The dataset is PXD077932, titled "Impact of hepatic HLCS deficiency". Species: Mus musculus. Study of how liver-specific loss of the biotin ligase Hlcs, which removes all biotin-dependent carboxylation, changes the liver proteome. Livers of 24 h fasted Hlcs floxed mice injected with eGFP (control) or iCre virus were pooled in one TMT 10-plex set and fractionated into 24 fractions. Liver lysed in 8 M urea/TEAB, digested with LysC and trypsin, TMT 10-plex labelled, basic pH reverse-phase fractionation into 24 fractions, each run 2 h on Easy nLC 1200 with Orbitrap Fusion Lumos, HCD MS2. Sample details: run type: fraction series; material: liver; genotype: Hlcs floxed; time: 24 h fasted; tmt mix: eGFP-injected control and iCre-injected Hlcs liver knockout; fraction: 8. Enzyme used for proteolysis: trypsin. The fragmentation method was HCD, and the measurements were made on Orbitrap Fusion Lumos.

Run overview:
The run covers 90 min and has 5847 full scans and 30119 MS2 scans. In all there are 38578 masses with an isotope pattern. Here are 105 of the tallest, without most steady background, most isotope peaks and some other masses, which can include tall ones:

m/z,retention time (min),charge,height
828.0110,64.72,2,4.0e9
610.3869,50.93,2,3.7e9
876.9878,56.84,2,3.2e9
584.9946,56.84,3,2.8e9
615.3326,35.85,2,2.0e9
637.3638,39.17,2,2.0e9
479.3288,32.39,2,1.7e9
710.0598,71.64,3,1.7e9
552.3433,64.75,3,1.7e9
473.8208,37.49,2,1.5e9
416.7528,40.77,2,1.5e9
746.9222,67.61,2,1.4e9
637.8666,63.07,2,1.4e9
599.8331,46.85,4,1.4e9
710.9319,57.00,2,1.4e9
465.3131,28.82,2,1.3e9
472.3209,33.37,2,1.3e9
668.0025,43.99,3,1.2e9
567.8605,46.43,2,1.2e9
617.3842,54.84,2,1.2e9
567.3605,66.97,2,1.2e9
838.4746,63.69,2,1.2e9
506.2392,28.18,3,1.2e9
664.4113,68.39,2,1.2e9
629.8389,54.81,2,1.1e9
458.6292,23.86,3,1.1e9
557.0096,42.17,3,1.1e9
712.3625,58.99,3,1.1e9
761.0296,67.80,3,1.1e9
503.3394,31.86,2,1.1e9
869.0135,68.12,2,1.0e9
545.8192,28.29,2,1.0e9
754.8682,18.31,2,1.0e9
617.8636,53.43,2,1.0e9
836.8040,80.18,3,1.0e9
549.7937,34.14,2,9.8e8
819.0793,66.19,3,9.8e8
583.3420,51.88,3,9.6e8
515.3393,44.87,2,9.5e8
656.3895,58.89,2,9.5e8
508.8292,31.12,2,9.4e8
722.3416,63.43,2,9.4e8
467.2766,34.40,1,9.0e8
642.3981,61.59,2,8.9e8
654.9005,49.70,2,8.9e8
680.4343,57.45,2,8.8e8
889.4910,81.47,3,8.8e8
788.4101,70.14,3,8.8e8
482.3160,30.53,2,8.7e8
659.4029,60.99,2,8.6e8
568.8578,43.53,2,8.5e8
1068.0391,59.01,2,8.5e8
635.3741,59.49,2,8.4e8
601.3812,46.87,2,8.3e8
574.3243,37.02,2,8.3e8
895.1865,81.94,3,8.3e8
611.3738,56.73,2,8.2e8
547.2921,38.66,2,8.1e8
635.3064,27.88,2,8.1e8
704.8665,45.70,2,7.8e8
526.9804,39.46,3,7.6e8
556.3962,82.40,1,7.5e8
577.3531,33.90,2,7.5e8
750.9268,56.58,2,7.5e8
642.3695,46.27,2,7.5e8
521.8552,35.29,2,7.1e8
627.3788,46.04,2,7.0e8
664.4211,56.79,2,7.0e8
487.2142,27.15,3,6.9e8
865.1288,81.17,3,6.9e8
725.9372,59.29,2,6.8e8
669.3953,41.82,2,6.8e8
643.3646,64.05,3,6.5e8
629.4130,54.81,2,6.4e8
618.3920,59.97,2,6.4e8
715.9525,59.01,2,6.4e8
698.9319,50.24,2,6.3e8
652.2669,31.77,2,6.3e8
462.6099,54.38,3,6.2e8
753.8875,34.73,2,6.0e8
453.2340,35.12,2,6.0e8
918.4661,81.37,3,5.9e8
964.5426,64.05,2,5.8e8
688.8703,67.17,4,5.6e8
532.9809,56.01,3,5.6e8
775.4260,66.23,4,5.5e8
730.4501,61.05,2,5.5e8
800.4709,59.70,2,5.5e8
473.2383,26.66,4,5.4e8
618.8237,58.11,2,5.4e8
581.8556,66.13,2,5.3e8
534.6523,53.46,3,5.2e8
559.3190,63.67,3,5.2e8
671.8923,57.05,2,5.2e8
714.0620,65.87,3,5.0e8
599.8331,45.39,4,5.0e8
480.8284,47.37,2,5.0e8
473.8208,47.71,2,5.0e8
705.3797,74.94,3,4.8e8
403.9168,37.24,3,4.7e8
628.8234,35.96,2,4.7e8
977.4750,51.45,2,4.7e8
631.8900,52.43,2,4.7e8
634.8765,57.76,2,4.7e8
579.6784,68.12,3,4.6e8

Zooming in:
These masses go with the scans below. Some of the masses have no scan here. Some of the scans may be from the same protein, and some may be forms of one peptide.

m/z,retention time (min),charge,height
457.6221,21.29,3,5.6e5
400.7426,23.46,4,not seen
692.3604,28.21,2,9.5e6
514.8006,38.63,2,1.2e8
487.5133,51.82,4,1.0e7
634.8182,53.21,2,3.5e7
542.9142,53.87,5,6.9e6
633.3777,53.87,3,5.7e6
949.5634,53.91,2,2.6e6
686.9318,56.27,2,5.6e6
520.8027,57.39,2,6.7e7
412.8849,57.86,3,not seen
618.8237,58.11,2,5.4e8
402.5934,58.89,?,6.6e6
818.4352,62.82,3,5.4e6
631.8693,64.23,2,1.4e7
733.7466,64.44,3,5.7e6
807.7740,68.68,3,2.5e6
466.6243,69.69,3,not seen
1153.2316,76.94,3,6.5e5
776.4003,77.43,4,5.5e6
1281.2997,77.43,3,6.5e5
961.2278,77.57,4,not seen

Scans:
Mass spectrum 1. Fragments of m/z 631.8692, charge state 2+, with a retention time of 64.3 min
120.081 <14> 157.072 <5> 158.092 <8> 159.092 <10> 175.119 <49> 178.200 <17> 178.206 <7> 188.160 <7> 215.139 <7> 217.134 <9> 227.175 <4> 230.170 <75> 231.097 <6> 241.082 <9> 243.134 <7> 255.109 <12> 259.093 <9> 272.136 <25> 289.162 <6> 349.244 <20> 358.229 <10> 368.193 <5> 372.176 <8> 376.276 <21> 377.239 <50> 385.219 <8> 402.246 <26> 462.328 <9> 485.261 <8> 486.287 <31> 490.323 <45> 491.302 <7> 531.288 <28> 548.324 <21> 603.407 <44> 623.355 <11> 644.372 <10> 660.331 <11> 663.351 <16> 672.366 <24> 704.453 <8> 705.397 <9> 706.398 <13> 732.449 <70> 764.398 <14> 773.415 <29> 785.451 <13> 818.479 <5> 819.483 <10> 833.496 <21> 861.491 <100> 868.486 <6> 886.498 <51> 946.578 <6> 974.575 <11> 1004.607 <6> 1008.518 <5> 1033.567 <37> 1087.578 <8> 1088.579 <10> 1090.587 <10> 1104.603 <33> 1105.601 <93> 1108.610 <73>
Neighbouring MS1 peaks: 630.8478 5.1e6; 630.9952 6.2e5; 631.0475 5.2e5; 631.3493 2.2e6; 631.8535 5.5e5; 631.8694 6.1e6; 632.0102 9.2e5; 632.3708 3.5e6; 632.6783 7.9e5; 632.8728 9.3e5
Assignments:
175.119,y1 +R
289.162,y2 +N
402.246,y3 +I
531.288,y4 +E
660.331,y5 +E
773.415,y6 +L
886.498,y7 +I
377.239,b1 +(tmt)-F
490.323,b2 +I
603.407,b3 +L
732.449,b4 +E
861.491,b5 +E
974.575,b6 +I
158.092,y1-NH3
272.136,y2-NH3
385.219,y3-NH3
868.486,y7-H2O
349.244,a1
462.328,a2
704.453,a4
833.496,a5
946.578,a6
623.355,p-NH3^2
215.139,internal LE-CO
227.175,internal IL
231.097,internal EE-CO
241.082,internal EE-H2O
243.134,internal LE
259.093,internal EE
372.176,internal LEE
485.261,internal ILEE
120.081,F immonium
230.170,tag ion
Candidate: (tmt)-FILEEINR (0.99)

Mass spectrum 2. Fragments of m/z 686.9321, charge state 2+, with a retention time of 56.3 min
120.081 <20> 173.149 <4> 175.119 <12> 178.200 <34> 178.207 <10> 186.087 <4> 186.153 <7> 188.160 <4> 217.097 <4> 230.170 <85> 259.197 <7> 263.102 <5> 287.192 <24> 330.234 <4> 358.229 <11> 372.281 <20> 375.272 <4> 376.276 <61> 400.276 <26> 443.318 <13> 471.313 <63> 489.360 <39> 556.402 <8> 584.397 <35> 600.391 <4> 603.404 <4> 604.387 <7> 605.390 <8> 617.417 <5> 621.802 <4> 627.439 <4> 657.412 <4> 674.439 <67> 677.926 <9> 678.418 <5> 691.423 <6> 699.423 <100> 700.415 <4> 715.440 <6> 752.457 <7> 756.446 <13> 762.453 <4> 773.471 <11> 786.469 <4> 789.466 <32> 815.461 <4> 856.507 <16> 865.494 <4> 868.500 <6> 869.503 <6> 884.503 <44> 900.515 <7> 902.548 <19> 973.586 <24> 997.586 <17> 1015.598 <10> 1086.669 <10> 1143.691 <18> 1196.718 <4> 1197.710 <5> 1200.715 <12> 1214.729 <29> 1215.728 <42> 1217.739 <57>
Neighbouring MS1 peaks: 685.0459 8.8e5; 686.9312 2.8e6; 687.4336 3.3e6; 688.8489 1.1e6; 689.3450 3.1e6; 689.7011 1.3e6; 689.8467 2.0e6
Assignments:
376.276,y1 +K(tmt)
489.360,y2 +L
617.417,y3 +Q
674.439,y4 +G
789.466,y5 +D
902.548,y6 +L
973.586,y7 +A
1086.669,y8 +L
287.192,b1 +(tmt)-G
400.276,b2 +L
471.313,b3 +A
584.397,b4 +L
699.423,b5 +D
756.446,b6 +G
884.503,b7 +Q
997.586,b8 +L
600.391,y3-NH3
657.412,y4-NH3
259.197,a1
372.281,a2
443.318,a3
556.402,a4
856.507,a7
677.926,p-H2O^2
678.418,p-NH3^2
186.087,internal GQ
230.170,tag ion
Candidate: (tmt)-GLALDGQLK(tmt) (0.99)

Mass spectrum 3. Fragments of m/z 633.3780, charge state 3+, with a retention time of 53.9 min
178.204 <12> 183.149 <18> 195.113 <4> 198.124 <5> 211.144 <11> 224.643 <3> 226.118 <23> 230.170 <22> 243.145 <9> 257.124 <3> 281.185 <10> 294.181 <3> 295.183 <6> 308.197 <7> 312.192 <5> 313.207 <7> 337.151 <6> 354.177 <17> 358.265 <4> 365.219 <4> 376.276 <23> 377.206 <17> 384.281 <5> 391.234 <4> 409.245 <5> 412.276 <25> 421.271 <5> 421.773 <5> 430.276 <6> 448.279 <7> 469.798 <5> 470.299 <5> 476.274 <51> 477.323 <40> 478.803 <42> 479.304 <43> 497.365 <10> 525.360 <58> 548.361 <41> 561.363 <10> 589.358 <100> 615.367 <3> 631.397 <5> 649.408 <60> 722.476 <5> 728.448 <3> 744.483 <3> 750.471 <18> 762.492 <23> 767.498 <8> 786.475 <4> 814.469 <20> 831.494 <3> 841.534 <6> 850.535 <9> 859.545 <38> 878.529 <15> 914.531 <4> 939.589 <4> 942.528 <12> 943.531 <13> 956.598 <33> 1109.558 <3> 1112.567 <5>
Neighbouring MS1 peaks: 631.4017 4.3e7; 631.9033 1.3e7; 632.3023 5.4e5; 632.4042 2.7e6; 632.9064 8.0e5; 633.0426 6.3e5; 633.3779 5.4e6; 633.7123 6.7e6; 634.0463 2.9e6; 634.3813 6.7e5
Assignments:
376.276,y1 +K(tmt)
477.323,y2 +T
548.361,y3 +A
649.408,y4 +T
762.492,y5 +L
859.545,y6 +P
430.276,y6^2
956.598,y7 +P
478.803,y7^2
377.206,b1 +(tmt)-M(ox)
476.274,b2 +V
589.358,b3 +I
814.469,b5 +PQ
942.528,b6 +Q
358.265,y1-H2O
631.397,y4-H2O
744.483,y5-H2O
841.534,y6-H2O
421.271,y6-H2O^2
469.798,y7-H2O^2
412.276,b2-CH4SO
525.360,b3-CH4SO
750.471,b5-CH4SO
878.529,b6-CH4SO
448.279,a2
561.363,a3
786.475,a5
914.531,a6
183.149,internal IP-CO
195.113,internal PP
198.124,internal PQ-CO
211.144,internal IP
226.118,internal PQ
257.124,internal QQ
294.181,internal PLT-H2O
308.197,internal PPL
312.192,internal PLT
354.177,internal PQQ
409.245,internal PPLT
230.170,tag ion
470.299,y7-H2O^2 M+1
479.304,y7^2 M+1
943.531,b6 M+1
Candidate: (tmt)-M(ox)VIPQQPPLTATK(tmt) (0.99)

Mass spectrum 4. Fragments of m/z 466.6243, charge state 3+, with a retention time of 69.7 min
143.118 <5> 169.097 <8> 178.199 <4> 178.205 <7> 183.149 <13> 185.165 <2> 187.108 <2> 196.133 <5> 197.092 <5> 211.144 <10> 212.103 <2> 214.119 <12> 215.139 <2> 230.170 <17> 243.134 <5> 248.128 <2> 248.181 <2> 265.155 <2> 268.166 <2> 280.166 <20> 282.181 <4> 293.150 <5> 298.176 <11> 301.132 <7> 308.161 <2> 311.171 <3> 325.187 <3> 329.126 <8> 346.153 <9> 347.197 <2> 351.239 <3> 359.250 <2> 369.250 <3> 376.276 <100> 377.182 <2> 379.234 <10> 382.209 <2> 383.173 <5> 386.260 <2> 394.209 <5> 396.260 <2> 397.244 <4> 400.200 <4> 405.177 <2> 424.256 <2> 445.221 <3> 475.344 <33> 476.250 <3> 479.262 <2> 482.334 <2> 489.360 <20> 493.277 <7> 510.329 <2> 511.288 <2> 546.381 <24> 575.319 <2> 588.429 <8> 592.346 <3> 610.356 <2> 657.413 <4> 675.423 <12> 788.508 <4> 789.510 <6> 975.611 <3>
Assignments: none made
Candidate: no confident match

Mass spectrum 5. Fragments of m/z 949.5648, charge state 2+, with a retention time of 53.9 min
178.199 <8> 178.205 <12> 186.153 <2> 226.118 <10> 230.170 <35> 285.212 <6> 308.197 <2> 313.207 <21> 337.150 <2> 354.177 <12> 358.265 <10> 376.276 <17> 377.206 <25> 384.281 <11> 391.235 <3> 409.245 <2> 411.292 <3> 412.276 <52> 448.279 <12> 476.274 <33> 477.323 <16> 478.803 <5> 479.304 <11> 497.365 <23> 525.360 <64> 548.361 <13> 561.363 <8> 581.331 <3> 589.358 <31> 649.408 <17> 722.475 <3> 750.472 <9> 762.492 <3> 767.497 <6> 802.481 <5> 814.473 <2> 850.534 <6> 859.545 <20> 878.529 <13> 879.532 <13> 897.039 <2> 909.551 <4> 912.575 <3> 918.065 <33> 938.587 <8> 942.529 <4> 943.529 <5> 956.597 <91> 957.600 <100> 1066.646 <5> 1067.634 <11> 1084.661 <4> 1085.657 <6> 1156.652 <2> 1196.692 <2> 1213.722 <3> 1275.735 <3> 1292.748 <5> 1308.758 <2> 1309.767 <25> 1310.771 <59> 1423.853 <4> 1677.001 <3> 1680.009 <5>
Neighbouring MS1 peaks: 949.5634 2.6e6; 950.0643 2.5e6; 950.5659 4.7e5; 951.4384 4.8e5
The same neutral mass as scan 3, in a different charge state and at about the same time. Recurring here: scan 3's y1, y2, y3, y4, y5, y6, y7 and y7^2.
Assignments:
376.276,y1 +K(tmt)
477.323,y2 +T
548.361,y3 +A
649.408,y4 +T
762.492,y5 +L
859.545,y6 +P
956.597,y7 +P
478.803,y7^2
1084.661,y8 +Q
1309.767,y10 +PQ
377.206,b1 +(tmt)-M(ox)
476.274,b2 +V
589.358,b3 +I
814.473,b5 +PQ
942.529,b6 +Q
358.265,y1-H2O
938.587,y7-H2O
1066.646,y8-H2O
1067.634,y8-NH3
1292.748,y10-NH3
412.276,b2-CH4SO
525.360,b3-CH4SO
750.472,b5-CH4SO
878.529,b6-CH4SO
448.279,a2
561.363,a3
308.197,internal PPL
354.177,internal PQQ
409.245,internal PPLT
581.331,internal PPLTAT
230.170,tag ion
879.532,b6-CH4SO M+1
957.600,y7 M+1
1085.657,y8 M+1
Candidate: (tmt)-M(ox)VIPQQPPLTATK(tmt) (0.99)

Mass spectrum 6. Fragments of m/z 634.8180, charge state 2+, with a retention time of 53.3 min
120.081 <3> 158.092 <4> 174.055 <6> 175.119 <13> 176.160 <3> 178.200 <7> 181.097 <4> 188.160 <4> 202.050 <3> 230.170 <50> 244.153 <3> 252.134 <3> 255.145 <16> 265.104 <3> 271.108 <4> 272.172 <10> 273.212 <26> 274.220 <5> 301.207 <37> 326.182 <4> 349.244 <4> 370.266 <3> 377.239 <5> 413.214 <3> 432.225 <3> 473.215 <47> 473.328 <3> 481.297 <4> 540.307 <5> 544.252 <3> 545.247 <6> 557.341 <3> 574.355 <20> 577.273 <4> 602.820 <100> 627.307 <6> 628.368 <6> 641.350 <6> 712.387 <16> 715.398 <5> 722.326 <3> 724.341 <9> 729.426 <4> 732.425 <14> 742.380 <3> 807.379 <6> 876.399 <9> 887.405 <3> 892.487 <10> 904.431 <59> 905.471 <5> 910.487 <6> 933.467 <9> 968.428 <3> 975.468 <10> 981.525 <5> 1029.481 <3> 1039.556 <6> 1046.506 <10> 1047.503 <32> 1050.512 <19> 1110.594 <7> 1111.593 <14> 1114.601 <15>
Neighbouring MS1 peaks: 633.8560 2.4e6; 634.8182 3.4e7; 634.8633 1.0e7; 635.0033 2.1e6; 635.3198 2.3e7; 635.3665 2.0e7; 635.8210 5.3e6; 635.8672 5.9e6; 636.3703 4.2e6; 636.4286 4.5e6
Assignments:
175.119,y1 +R
272.172,y2 +P
577.273,y4 +SW(diox)
724.341,y5 +F
968.428,y7 +PM(ox)
301.207,b1 +(tmt)-A
158.092,y1-NH3
255.145,y2-NH3
473.215,y3-NH3
807.379,y6-CH4SO
904.431,y7-CH4SO
481.297,b3-CH4SO
628.368,b4-CH4SO
715.398,b5-CH4SO
933.467,b6-CH4SO
273.212,a1
370.266,a2
602.820,p-CH4SO^2
120.081,F immonium
230.170,tag ion
Candidate: (tmt)-APM(ox)FSW(diox)PR (0.90)

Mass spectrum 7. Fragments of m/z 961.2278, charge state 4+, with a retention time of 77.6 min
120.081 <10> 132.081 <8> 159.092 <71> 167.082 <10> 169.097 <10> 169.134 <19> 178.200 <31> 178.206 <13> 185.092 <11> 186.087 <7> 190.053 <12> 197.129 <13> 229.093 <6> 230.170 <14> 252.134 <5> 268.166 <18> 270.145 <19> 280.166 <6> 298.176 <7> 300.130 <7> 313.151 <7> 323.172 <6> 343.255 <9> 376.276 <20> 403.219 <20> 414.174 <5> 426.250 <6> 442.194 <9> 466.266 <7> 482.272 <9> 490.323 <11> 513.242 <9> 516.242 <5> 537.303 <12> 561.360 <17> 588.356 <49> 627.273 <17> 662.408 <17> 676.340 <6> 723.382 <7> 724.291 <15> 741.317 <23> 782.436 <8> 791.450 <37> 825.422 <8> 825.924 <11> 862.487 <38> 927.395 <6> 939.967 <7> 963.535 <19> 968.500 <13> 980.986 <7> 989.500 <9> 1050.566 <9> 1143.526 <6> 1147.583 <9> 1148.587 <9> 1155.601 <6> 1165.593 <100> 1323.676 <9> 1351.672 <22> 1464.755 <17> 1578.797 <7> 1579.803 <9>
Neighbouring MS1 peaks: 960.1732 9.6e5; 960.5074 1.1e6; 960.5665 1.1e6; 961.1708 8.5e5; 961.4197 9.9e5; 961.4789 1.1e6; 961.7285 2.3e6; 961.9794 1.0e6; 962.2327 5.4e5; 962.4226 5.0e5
Assignments:
403.219,y4
1143.526,y11
343.255,b1 +(tmt)-L
490.323,b2 +F
561.360,b3 +A
662.408,b4 +T
791.450,b5 +E
862.487,b6 +A
963.535,b7 +T
1050.566,b8 +S
1165.593,b9 +D
1351.672,b10 +W
1464.755,b11 +L
1578.797,b12 +N
1147.583,b9-H2O
1323.676,a10
167.082,internal PS-H2O
169.097,internal PA
169.134,internal VP-CO
185.092,internal PS
186.087,internal NA
197.129,internal VP
229.093,internal NN
252.134,internal PAT-H2O
268.166,internal VPA
270.145,internal PAT
280.166,internal TPV-H2O
298.176,internal TPV
300.130,internal NAN
313.151,internal PSQ
414.174,internal NANN
442.194,internal PSQE
466.266,internal PATPV
537.303,internal PATPVA
627.273,internal PSQEGQ
120.081,F immonium
159.092,W immonium
230.170,tag ion
1148.587,b9-H2O M+1
1579.803,b12 M+1
Candidate: (tmt)-LFATEATSDWLNANNVPATPVAWPSQEGQNPSLS (0.90)

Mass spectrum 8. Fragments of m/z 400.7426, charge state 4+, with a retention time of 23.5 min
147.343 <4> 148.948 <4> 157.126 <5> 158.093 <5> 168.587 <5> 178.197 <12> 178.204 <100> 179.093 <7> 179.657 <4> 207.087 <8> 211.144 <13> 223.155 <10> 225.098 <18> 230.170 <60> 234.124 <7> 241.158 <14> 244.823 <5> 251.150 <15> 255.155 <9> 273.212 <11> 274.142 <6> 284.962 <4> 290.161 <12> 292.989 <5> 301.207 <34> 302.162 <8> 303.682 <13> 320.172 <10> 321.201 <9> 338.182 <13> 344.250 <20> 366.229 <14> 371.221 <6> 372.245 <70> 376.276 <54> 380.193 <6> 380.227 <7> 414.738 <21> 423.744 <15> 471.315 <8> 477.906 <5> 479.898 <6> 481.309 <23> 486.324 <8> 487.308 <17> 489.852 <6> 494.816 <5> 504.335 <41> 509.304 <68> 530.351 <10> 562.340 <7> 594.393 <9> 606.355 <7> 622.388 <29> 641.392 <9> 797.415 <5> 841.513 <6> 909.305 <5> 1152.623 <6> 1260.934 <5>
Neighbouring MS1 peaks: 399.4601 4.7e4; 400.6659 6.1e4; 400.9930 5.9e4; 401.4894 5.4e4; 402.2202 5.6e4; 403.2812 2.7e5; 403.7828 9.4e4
Assignments:
376.276,y1 +K(tmt)
504.335,y2 +Q
641.392,y3 +H
321.201,y3^2
841.513,y5 +SL
301.207,b1 +(tmt)-A
372.245,b2 +A
509.304,b3 +H
255.155,b3^2
622.388,b4 +L
380.227,b5^2 +H
423.744,b6^2 +S
486.324,y2-H2O
487.308,y2-NH3
371.221,b5-H2O^2
414.738,b6-H2O^2
273.212,a1
344.250,a2
481.309,a3
594.393,a4
207.087,internal HS-H2O
223.155,internal HL-CO
225.098,internal HS
251.150,internal HL
320.172,internal LHS-H2O
338.182,internal LHS
230.170,tag ion
Candidate: (tmt)-AAHLHSLHQK(tmt) (0.99)

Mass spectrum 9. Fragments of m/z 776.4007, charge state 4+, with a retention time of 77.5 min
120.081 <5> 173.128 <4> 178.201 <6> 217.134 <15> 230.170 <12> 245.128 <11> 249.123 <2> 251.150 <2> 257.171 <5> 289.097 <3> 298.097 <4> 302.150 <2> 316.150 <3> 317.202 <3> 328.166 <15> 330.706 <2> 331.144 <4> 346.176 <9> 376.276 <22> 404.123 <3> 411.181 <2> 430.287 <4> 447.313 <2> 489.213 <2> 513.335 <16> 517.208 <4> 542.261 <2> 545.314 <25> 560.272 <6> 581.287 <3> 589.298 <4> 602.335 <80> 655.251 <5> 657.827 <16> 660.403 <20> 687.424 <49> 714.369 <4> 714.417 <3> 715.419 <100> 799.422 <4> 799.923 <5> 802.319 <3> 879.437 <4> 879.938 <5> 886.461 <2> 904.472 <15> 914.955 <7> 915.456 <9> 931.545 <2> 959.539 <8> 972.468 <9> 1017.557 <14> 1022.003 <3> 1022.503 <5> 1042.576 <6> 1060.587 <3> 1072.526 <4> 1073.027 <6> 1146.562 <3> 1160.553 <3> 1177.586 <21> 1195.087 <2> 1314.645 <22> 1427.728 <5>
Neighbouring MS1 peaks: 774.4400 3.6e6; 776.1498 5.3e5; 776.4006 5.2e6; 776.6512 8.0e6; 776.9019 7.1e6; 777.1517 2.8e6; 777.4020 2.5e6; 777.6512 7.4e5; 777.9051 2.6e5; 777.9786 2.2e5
Assignments:
376.276,y1 +K(tmt)
513.335,y2 +H
257.171,y2^2
660.403,y3 +F
330.706,y3^2
904.472,y5 +ED
1017.557,y6 +I
1177.586,y7 +C(cam)
589.298,y7^2
1314.645,y8 +H
657.827,y8^2
1427.728,y9 +I
714.369,y9^2
799.422,y11^2 +GL
879.437,y12^2 +C(cam)
914.955,y13^2 +A
972.468,y14^2 +D
1022.003,y15^2 +V
1072.526,y16^2 +T
317.202,b1 +(tmt)-S
430.287,b2 +L
545.314,b3 +D
602.335,b4 +G
715.419,b5 +I
959.539,b7 +PF
1060.587,b8 +T
886.461,y5-H2O
1160.553,y7-NH3
1042.576,b8-H2O
687.424,a5
931.545,a7
217.134,internal PF-CO
245.128,internal PF
249.123,internal FT
251.150,internal IH
289.097,internal AC(cam)G
298.097,internal HC(cam)
316.150,internal TVD
328.166,internal PFT-H2O
331.144,internal C(cam)GL
346.176,internal PFT
404.123,internal DAC(cam)G
411.181,internal IHC(cam)
560.272,internal PFTVD
120.081,F immonium
230.170,tag ion
799.923,y11^2 M+1
879.938,y12^2 M+1
915.456,y13^2 M+1
1022.503,y15^2 M+1
1073.027,y16^2 M+1
Candidate: (tmt)-SLDGIPFTVDAC(cam)GLIHC(cam)IEDFHK(tmt) (0.99)

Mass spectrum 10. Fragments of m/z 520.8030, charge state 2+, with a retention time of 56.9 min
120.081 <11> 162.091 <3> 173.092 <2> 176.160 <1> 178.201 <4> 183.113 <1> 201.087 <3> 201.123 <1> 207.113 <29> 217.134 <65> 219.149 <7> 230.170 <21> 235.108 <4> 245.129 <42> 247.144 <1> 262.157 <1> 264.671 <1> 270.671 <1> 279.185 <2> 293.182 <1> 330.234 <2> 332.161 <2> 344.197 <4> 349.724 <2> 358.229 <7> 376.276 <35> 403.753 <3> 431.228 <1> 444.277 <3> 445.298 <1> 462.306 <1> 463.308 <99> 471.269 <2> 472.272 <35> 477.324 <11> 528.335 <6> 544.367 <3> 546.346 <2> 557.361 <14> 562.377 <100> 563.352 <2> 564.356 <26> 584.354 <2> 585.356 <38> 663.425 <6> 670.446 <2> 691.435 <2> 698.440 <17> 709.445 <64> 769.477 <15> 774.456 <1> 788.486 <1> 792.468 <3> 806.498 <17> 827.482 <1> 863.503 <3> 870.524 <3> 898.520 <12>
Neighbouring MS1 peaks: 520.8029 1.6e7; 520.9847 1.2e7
Assignments:
376.276,y1 +K(tmt)
463.308,y2 +S
562.377,y3 +V
709.445,y4 +F
806.498,y5 +P
403.753,y5^2
235.108,b2 +SF
332.161,b3 +P
445.298,y2-H2O
544.367,y3-H2O
691.435,y4-H2O
788.486,y5-H2O
207.113,a2
217.134,internal FP-CO
219.149,internal FV-CO
245.129,internal FP
247.144,internal FV
344.197,internal PFV
431.228,internal PFVS
120.081,F immonium
230.170,tag ion
Candidate: SFPFVSK(tmt) (0.98)

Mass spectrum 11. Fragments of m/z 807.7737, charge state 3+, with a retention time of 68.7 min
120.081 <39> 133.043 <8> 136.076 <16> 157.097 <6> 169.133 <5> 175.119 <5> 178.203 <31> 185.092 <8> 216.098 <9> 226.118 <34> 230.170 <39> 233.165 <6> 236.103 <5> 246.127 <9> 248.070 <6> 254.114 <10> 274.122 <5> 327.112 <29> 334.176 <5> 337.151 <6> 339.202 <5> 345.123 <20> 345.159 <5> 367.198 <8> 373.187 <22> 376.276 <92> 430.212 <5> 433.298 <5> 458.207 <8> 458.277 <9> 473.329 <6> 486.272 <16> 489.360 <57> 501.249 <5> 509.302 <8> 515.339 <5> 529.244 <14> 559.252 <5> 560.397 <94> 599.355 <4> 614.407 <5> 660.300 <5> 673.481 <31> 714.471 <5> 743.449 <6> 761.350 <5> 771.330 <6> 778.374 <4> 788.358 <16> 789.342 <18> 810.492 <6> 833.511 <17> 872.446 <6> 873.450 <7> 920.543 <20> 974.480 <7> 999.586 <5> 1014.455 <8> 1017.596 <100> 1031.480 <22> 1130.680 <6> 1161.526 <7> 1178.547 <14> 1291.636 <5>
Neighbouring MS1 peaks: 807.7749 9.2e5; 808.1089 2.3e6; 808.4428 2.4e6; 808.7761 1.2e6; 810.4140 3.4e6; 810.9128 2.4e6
Assignments:
376.276,y1 +K(tmt)
489.360,y2 +I
560.397,y3 +A
673.481,y4 +I
833.511,y5 +C(cam)
920.543,y6 +S
1017.596,y7 +P
509.302,y7^2
1130.680,y8 +I
334.176,b3 +LGY
1031.480,b10
1178.547,b11 +F
1291.636,b12 +I
999.586,y7-H2O
559.252,b6-NH3
660.300,b7-NH3
788.358,b8-H2O
789.342,b8-NH3
1014.455,b10-NH3
1161.526,b11-NH3
157.097,internal PS-CO
185.092,internal PS
216.098,internal NT
226.118,internal PQ
246.127,internal C(cam)I-CO
248.070,internal SC(cam)
274.122,internal C(cam)I
327.112,internal PSC(cam)-H2O
345.123,internal PSC(cam)
345.159,internal C(cam)IA
373.187,internal PQF
458.207,internal IPSC(cam)
486.272,internal PQFI
529.244,internal PSC(cam)IA
599.355,internal PQFII
120.081,F immonium
133.043,C(cam) immonium
136.076,Y immonium
230.170,tag ion
Candidate: LGYAGNTEPQFIIPSC(cam)IAIK(tmt) (0.99)

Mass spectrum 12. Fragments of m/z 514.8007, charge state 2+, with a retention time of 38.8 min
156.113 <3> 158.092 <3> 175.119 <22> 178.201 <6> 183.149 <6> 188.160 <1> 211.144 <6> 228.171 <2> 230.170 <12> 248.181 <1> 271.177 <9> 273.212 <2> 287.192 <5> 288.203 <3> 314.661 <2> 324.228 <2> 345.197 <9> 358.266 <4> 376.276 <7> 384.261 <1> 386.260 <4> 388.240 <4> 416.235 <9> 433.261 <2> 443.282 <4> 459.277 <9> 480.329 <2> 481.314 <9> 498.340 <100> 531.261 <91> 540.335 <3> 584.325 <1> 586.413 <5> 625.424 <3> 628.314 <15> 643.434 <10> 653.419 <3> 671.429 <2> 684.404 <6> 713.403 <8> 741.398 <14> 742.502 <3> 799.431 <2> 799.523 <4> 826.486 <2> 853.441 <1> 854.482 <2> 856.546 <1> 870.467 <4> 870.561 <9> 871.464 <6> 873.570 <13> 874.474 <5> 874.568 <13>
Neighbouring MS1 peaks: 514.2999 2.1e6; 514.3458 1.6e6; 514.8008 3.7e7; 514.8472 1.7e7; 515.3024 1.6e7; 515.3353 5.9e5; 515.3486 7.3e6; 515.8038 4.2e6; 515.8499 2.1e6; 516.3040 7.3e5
Assignments:
175.119,y1 +R
288.203,y2 +L
498.340,y4 +PI
684.404,y6 +AD
345.197,b1 +(tmt)-D
416.235,b2 +A
531.261,b3 +D
628.314,b4 +P
741.398,b5 +I
854.482,b6 +L
158.092,y1-NH3
271.177,y2-NH3
384.261,y3-NH3
480.329,y4-H2O
481.314,y4-NH3
388.240,a2
713.403,a5
826.486,a6
183.149,internal PI-CO
211.144,internal PI
324.228,internal PIL
230.170,tag ion
Candidate: (tmt)-DADPILR (0.99)

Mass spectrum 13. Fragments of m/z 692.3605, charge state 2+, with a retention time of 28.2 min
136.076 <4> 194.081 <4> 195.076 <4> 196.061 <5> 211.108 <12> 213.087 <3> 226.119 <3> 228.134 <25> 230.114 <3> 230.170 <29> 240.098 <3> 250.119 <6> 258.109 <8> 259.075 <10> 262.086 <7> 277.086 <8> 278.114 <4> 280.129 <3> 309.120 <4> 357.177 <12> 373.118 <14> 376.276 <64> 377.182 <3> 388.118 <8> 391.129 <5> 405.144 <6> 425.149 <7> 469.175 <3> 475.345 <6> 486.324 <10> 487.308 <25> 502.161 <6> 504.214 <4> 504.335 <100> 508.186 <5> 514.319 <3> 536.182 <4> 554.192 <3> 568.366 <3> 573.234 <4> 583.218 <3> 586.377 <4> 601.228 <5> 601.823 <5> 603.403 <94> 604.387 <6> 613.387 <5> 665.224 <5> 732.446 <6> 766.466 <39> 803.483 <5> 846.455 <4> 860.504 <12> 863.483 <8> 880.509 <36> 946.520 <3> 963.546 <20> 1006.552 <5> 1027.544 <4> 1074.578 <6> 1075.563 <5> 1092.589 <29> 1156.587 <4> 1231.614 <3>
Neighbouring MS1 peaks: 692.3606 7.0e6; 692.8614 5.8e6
Assignments:
376.276,y1 +K(tmt)
504.335,y2 +Q
603.403,y3 +V
766.466,y4 +Y
880.509,y5 +N
1027.544,y6 +M(ox)
1156.587,y7 +E
228.134,b2 +VQ
357.177,b3 +E
504.214,b4 +M(ox)
486.324,y2-H2O
487.308,y2-NH3
586.377,y3-NH3
863.483,y5-NH3
963.546,y6-CH4SO
1092.589,y7-CH4SO
211.108,b2-NH3
601.228,b5-NH3
230.114,internal QE-CO
240.098,internal QE-H2O
250.119,internal NY-CO
258.109,internal QE
259.075,internal EM(ox)-H2O
262.086,internal M(ox)N
277.086,internal EM(ox)
278.114,internal NY
373.118,internal EM(ox)N-H2O
377.182,internal NYV
391.129,internal EM(ox)N
405.144,internal QEM(ox)
425.149,internal M(ox)NY
554.192,internal EM(ox)NY
136.076,Y immonium
230.170,tag ion
Candidate: VQEM(ox)NYVQK(tmt) (0.99)

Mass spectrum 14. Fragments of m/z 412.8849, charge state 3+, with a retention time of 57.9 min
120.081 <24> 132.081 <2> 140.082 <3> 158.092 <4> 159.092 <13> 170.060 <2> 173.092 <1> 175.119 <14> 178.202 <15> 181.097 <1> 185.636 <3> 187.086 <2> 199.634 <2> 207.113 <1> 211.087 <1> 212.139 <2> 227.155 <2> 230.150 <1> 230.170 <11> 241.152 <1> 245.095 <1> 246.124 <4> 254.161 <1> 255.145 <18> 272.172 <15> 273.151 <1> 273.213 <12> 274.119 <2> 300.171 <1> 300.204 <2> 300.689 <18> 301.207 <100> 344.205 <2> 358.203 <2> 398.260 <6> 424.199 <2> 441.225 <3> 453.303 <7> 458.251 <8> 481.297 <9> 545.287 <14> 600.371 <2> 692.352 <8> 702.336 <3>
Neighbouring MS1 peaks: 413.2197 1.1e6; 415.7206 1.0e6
Against scan 6, this peptide measures about 31.99 Da lighter. Recurring here: scan 6's b1, y1 and y2.
Assignments:
175.119,y1 +R
272.172,y2 +P
458.251,y3 +W
301.207,b1 +(tmt)-A
398.260,b2 +P
158.092,y1-NH3
254.161,y2-H2O
255.145,y2-NH3
441.225,y3-NH3
481.297,b3-CH4SO
273.213,a1
245.095,internal PM(ox)
246.124,internal SW-CO
274.119,internal SW
120.081,F immonium
159.092,W immonium
230.170,tag ion
Candidate: (tmt)-APM(ox)FSWPR (0.99)

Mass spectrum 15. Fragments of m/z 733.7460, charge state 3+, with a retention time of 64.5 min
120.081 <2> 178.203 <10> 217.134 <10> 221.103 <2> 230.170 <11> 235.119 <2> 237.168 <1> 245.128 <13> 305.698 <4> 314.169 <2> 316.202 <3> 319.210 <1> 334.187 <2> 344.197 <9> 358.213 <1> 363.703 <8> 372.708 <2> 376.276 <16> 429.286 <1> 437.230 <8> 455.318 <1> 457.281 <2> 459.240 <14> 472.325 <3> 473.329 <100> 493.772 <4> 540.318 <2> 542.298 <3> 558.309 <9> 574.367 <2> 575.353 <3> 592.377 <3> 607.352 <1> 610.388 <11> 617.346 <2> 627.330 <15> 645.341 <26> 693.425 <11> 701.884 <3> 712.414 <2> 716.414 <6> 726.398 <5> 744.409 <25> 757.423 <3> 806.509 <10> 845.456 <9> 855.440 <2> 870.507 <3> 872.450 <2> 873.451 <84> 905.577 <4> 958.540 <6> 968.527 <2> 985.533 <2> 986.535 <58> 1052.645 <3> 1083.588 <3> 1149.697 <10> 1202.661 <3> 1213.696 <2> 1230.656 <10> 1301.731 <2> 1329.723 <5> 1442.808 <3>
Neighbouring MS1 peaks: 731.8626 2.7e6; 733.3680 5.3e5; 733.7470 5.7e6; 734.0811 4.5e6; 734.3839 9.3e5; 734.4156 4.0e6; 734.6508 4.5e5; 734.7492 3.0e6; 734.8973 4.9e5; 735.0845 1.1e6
Assignments:
376.276,y1 +K(tmt)
473.329,y2 +P
237.168,y2^2
610.388,y3 +H
305.698,y3^2
757.423,y4 +M(ox)
870.507,y5 +L
1213.696,y8 +PFV
607.352,y8^2
459.240,b3 +(tmt)-GGD
558.309,b4 +V
645.341,b5 +S
744.409,b6 +V
873.451,b7 +E
986.535,b8 +L
1083.588,b9 +P
1230.656,b10 +F
1329.723,b11 +V
1442.808,b12 +L
455.318,y2-H2O
592.377,y3-H2O
693.425,y4-CH4SO
806.509,y5-CH4SO
905.577,y6-CH4SO
1052.645,y7-CH4SO
1149.697,y8-CH4SO
575.353,y8-CH4SO^2
627.330,b5-H2O
726.398,b6-H2O
855.440,b7-H2O
968.527,b8-H2O
617.346,a5
716.414,a6
845.456,a7
958.540,a8
1202.661,a10
1301.731,a11
712.414,p-CH4SO^3
217.134,internal PF-CO
235.119,internal HP
245.128,internal PF
344.197,internal PFV
358.213,internal LPF
457.281,internal LPFV
120.081,F immonium
230.170,tag ion
Candidate: (tmt)-GGDVSVELPFVLM(ox)HPK(tmt) (0.99)

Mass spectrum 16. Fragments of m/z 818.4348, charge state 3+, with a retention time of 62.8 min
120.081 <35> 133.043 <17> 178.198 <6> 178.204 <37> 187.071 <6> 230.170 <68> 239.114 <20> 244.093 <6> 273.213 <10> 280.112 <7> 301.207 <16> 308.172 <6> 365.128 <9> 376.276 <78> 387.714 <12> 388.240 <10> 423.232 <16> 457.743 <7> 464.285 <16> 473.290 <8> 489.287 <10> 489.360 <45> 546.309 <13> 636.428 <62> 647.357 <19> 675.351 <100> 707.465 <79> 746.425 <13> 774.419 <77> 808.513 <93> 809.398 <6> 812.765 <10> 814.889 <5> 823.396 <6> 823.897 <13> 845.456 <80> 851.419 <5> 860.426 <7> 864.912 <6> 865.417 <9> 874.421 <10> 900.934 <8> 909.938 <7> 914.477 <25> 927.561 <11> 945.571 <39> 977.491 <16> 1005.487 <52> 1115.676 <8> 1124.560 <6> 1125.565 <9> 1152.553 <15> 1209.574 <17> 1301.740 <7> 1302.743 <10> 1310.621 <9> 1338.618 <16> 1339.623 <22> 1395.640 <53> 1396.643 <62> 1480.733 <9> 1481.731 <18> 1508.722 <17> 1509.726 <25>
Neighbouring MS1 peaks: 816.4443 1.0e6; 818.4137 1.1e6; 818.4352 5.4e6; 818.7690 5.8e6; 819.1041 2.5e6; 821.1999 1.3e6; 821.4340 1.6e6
Assignments:
376.276,y1 +K(tmt)
489.360,y2 +L
636.428,y3 +F
707.465,y4 +A
808.513,y5 +T
945.571,y6 +H
473.290,y6^2
1115.676,y8 +GI
1301.740,y10 +GE
301.207,b1 +(tmt)-A
388.240,b2 +S
489.287,b3 +T
546.309,b4 +G
675.351,b5 +E
774.419,b6 +V
845.456,b7 +A
1005.487,b8 +C(cam)
1152.553,b9 +F
1209.574,b10 +G
1338.618,b11 +E
1395.640,b12 +G
1508.722,b13 +I
823.396,b14^2 +H
927.561,y6-H2O
464.285,y6-H2O^2
864.912,b15-H2O^2
273.213,a1
647.357,a5
746.425,a6
977.491,a8
1124.560,a9
1310.621,a11
1480.733,a13
812.765,p-NH3^3
187.071,internal GE
239.114,internal HT
244.093,internal GEG
308.172,internal GIH
365.128,internal C(cam)FG
423.232,internal IHTA
120.081,F immonium
133.043,C(cam) immonium
230.170,tag ion
823.897,b14^2 M+1
865.417,b15-H2O^2 M+1
1302.743,y10 M+1
1339.623,b11 M+1
1396.643,b12 M+1
1509.726,b13 M+1
Candidate: (tmt)-ASTGEVAC(cam)FGEGIHTAFLK(tmt) (0.99)

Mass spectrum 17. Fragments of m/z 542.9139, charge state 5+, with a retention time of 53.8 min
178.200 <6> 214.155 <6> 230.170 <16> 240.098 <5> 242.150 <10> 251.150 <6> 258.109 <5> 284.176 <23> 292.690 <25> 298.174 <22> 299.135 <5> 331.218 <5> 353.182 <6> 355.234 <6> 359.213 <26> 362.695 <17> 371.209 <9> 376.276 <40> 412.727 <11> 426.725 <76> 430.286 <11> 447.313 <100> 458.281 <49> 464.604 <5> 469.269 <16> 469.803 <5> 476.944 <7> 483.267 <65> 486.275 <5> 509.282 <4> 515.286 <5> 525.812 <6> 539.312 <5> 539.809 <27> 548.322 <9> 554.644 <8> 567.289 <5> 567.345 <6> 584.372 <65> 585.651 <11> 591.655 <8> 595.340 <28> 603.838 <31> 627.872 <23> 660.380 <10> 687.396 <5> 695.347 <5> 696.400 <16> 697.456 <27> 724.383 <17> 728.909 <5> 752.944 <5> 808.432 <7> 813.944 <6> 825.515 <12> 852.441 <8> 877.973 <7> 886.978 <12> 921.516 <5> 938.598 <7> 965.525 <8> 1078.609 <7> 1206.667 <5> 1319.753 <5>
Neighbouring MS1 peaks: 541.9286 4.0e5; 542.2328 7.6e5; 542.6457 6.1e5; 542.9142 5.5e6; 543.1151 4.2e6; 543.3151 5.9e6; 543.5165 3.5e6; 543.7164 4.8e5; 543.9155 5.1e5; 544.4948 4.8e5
Assignments:
376.276,y1 +K(tmt)
447.313,y2 +A
584.372,y3 +H
292.690,y3^2
697.456,y4 +L
825.515,y5 +Q
938.598,y6 +L
469.803,y6^2
627.872,y9^2 +STQ
696.400,y10^2 +H
464.604,y10^3
752.944,y11^2 +L
359.213,b1 +(tmt)-E
458.281,b2 +V
595.340,b3 +H
298.174,b3^2
724.383,b4 +E
362.695,b4^2
852.441,b5 +Q
426.725,b5^2
965.525,b6 +L
483.267,b6^2
1078.609,b7 +L
539.809,b7^2
1206.667,b8 +Q
603.838,b8^2
1319.753,b9 +L
660.380,b9^2
728.909,b10^2 +H
486.275,b10^3
515.286,b11^3 +S
886.978,b13^2 +TQ
591.655,b13^3
284.176,y3-NH3^2
687.396,y10-H2O^2
813.944,b12-H2O^2
877.973,b13-H2O^2
331.218,a1
430.286,a2
567.345,a3
539.312,p-H2O^5
214.155,internal QL-CO
240.098,internal EQ-H2O
242.150,internal QL
251.150,internal LH
258.109,internal EQ
355.234,internal QLL
230.170,tag ion
Candidate: (tmt)-EVHEQLLQLHSTQLQLHAK(tmt) (0.99)

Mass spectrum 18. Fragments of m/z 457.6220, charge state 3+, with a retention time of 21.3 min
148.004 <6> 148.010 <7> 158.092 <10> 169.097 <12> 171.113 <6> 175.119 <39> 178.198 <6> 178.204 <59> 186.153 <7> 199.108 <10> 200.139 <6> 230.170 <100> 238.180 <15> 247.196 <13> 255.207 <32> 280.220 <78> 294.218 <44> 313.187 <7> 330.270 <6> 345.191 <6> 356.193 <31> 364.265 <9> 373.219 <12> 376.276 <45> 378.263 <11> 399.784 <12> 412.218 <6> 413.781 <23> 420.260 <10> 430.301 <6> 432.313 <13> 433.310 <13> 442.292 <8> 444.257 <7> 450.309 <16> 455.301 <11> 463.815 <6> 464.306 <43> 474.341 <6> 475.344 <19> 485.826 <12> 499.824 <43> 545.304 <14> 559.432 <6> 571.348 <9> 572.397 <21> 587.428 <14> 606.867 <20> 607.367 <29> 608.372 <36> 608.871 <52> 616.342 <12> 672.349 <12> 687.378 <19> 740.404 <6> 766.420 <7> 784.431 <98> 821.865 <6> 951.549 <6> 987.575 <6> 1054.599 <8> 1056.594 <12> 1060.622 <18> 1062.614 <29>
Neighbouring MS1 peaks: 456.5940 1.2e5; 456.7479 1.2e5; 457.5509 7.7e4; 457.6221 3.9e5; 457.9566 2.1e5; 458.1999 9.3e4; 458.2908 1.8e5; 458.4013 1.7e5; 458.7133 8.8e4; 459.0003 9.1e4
Assignments:
175.119,y1 +R
373.219,y3 +PT
444.257,y4 +A
545.304,y5 +T
616.342,y6 +A
687.378,y7 +A
784.431,y8 +P
587.428,b1 +(tmt)-K(tmt)
294.218,b1^2
378.263,b3^2 +PA
413.781,b4^2 +A
464.306,b5^2 +T
499.824,b6^2 +A
158.092,y1-NH3
356.193,y3-NH3
766.420,y8-H2O
455.301,b5-H2O^2
559.432,a1
412.218,internal PAATA
230.170,tag ion
Candidate: (tmt)-K(tmt)PAATAPTR (0.99)

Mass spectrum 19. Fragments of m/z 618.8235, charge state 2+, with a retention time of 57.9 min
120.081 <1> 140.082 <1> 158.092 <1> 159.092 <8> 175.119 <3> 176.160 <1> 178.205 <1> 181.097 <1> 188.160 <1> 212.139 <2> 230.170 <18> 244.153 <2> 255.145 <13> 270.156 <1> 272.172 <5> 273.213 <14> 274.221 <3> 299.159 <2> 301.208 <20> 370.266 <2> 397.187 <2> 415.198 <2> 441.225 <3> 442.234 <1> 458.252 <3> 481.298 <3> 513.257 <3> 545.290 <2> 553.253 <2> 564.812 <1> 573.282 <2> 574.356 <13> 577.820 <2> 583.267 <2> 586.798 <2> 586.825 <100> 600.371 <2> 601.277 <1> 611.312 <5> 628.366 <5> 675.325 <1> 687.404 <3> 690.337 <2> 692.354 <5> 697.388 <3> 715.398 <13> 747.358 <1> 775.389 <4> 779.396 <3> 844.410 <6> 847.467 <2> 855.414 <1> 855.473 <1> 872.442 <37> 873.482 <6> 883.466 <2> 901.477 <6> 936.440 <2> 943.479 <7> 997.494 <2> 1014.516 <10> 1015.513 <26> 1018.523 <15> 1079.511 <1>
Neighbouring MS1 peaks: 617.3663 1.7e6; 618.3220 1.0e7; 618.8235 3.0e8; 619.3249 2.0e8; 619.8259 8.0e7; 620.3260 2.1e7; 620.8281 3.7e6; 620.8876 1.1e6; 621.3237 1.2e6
The same neutral mass as scan 14, in a different charge state and at about the same time. Recurring here: scan 14's b1, y1, y2 and y3.
Assignments:
175.119,y1 +R
272.172,y2 +P
458.252,y3 +W
936.440,y7
301.208,b1 +(tmt)-A
545.290,b3 +PM(ox)
779.396,b5 +FS
158.092,y1-NH3
255.145,y2-NH3
441.225,y3-NH3
675.325,y5-NH3
775.389,y6-CH4SO
872.442,y7-CH4SO
481.298,b3-CH4SO
628.366,b4-CH4SO
715.398,b5-CH4SO
901.477,b6-CH4SO
273.213,a1
370.266,a2
586.825,p-CH4SO^2
120.081,F immonium
159.092,W immonium
230.170,tag ion
Candidate: (tmt)-APM(ox)FSWPR (0.99)

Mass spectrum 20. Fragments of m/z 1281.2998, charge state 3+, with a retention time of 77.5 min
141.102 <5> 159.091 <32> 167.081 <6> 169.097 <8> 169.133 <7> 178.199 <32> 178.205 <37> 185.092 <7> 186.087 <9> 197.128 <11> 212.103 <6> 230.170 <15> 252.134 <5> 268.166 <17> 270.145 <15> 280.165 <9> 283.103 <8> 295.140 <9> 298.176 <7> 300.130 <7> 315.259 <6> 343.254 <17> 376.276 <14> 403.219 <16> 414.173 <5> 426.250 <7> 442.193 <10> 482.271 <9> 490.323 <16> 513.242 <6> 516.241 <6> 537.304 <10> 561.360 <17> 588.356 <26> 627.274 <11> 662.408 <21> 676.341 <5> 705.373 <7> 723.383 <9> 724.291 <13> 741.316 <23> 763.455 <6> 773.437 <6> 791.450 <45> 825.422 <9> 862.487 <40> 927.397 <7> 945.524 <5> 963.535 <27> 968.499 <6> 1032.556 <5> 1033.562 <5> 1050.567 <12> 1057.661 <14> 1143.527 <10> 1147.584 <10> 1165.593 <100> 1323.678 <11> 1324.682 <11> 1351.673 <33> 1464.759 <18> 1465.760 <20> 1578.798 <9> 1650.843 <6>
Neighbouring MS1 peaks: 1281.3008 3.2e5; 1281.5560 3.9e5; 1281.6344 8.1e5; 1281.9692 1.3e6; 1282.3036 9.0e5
The same neutral mass as scan 7, at another charge and at about the same time. Recurring here: that scan's b7, b8, b9, b10, b11, b12, y4 and y11.
Assignments:
403.219,y4
1143.527,y11
343.254,b1 +(tmt)-L
490.323,b2 +F
561.360,b3 +A
662.408,b4 +T
791.450,b5 +E
862.487,b6 +A
963.535,b7 +T
1050.567,b8 +S
1165.593,b9 +D
1351.673,b10 +W
1464.759,b11 +L
1578.798,b12 +N
773.437,b5-H2O
945.524,b7-H2O
1032.556,b8-H2O
1147.584,b9-H2O
315.259,a1
763.455,a5
1323.678,a10
141.102,internal PA-CO
167.081,internal PS-H2O
169.097,internal PA
169.133,internal VP-CO
185.092,internal PS
186.087,internal NA
197.128,internal VP
212.103,internal NP
252.134,internal PAT-H2O
268.166,internal VPA
270.145,internal PAT
280.165,internal TPV-H2O
298.176,internal TPV
300.130,internal NAN
414.173,internal NANN
442.193,internal PSQE
537.304,internal PATPVA
627.274,internal PSQEGQ
159.091,W immonium
230.170,tag ion
1033.562,b8-H2O M+1
1324.682,a10 M+1
1465.760,b11 M+1
Candidate: (tmt)-LFATEATSDWLNANNVPATPVAWPSQEGQNPSLS (0.90)

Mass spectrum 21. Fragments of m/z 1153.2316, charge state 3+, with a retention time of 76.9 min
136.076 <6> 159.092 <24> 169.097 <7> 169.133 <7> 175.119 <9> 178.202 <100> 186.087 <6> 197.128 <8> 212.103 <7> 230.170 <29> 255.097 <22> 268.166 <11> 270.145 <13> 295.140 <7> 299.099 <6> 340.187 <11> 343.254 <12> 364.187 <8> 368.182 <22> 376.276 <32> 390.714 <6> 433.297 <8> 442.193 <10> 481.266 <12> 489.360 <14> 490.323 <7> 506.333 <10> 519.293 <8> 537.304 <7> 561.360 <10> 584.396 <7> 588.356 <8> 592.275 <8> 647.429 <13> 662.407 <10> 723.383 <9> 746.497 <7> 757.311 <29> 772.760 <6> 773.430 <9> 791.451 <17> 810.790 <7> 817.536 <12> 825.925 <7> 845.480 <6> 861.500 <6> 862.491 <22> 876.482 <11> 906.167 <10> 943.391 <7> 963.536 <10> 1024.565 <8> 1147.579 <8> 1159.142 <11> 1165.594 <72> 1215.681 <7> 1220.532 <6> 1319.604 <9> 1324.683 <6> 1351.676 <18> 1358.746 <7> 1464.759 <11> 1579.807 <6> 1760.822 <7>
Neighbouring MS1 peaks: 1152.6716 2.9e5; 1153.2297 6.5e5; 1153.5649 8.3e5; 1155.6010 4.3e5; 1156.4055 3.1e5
Relative to scan 20, this peptide measures about 384.20 Da lighter. The peaks in common include scan 20's b3, b4, b5, b6, b7, b9, b10 and b11.
Assignments:
343.254,b1 +(tmt)-L
490.323,b2 +F
561.360,b3 +A
662.407,b4 +T
791.451,b5 +E
862.491,b6 +A
963.536,b7 +T
1165.594,b9 +SD
1351.676,b10 +W
1464.759,b11 +L
268.166,internal VPA
270.145,internal PAT
442.193,internal PSQE
537.304,internal PATPVA
159.092,W immonium
230.170,tag ion
Candidate: (tmt)-LFATEATSDWLNANNVPATPVAWPSQEGQN (0.90)

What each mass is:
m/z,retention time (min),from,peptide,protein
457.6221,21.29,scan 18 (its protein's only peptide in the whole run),(tmt)-K(tmt)PAATAPTR,Scaf11 (rests on one peptide)
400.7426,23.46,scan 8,(tmt)-AAHLHSLHQK(tmt),Gopc
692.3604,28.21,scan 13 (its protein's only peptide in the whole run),VQEM(ox)NYVQK(tmt),Acsl4 (rests on one peptide)
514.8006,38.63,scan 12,(tmt)-DADPILR,Cps1
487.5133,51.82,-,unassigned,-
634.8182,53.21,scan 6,(tmt)-APM(ox)FSW(diox)PR,Cps1
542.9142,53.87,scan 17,(tmt)-EVHEQLLQLHSTQLQLHAK(tmt),Gopc
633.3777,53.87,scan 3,(tmt)-M(ox)VIPQQPPLTATK(tmt),Lpp
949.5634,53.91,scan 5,(tmt)-M(ox)VIPQQPPLTATK(tmt),Lpp
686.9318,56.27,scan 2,(tmt)-GLALDGQLK(tmt),Arrb2
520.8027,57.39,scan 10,SFPFVSK(tmt),Cps1 (or a close relative)
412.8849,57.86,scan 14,(tmt)-APM(ox)FSWPR,Cps1
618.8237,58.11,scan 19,(tmt)-APM(ox)FSWPR,Cps1
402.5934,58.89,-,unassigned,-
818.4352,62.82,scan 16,(tmt)-ASTGEVAC(cam)FGEGIHTAFLK(tmt),Cps1
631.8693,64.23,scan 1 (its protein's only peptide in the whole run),(tmt)-FILEEINR,Cyp2c70 (rests on one peptide)
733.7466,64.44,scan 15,(tmt)-GGDVSVELPFVLM(ox)HPK(tmt),Arrb2
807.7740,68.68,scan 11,LGYAGNTEPQFIIPSC(cam)IAIK(tmt),Actr3
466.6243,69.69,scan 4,unassigned,-
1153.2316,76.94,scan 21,(tmt)-LFATEATSDWLNANNVPATPVAWPSQEGQN,Cps1
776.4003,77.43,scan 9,(tmt)-SLDGIPFTVDAC(cam)GLIHC(cam)IEDFHK(tmt),Lpp
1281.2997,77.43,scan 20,(tmt)-LFATEATSDWLNANNVPATPVAWPSQEGQNPSLS,Cps1
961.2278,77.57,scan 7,(tmt)-LFATEATSDWLNANNVPATPVAWPSQEGQNPSLS,Cps1

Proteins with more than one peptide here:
- Scans 2 and 15: 2 peptides of Beta-arrestin-2 (Arrb2, Q91YI4). These scans cover residues 288-296 and 334-349 of its 410 residues.
- Scans 3, 5 and 9: 2 peptides of Lipoma-preferred partner homolog (Lpp, Q8BFW7). These scans cover residues 165-177 and 509-531 of its 613 residues.
- Scans 6, 7, 10, 12, 14, 16, 19, 20 and 21: 6 peptides of Carbamoyl-phosphate synthase [ammonia], mitochondrial (Cps1, Q8C196). These scans cover residues 1263-1269, 1310-1317, 1320-1326, 1330-1348 and 1388-1421 of its 1500 residues. 1 of the peptides could also come from a close relative.
- Scans 8 and 17: 2 peptides of Golgi-associated PDZ and coiled-coil motif-containing protein (Gopc, Q8BH60). These scans cover residues 119-137 and 451-460 of its 463 residues.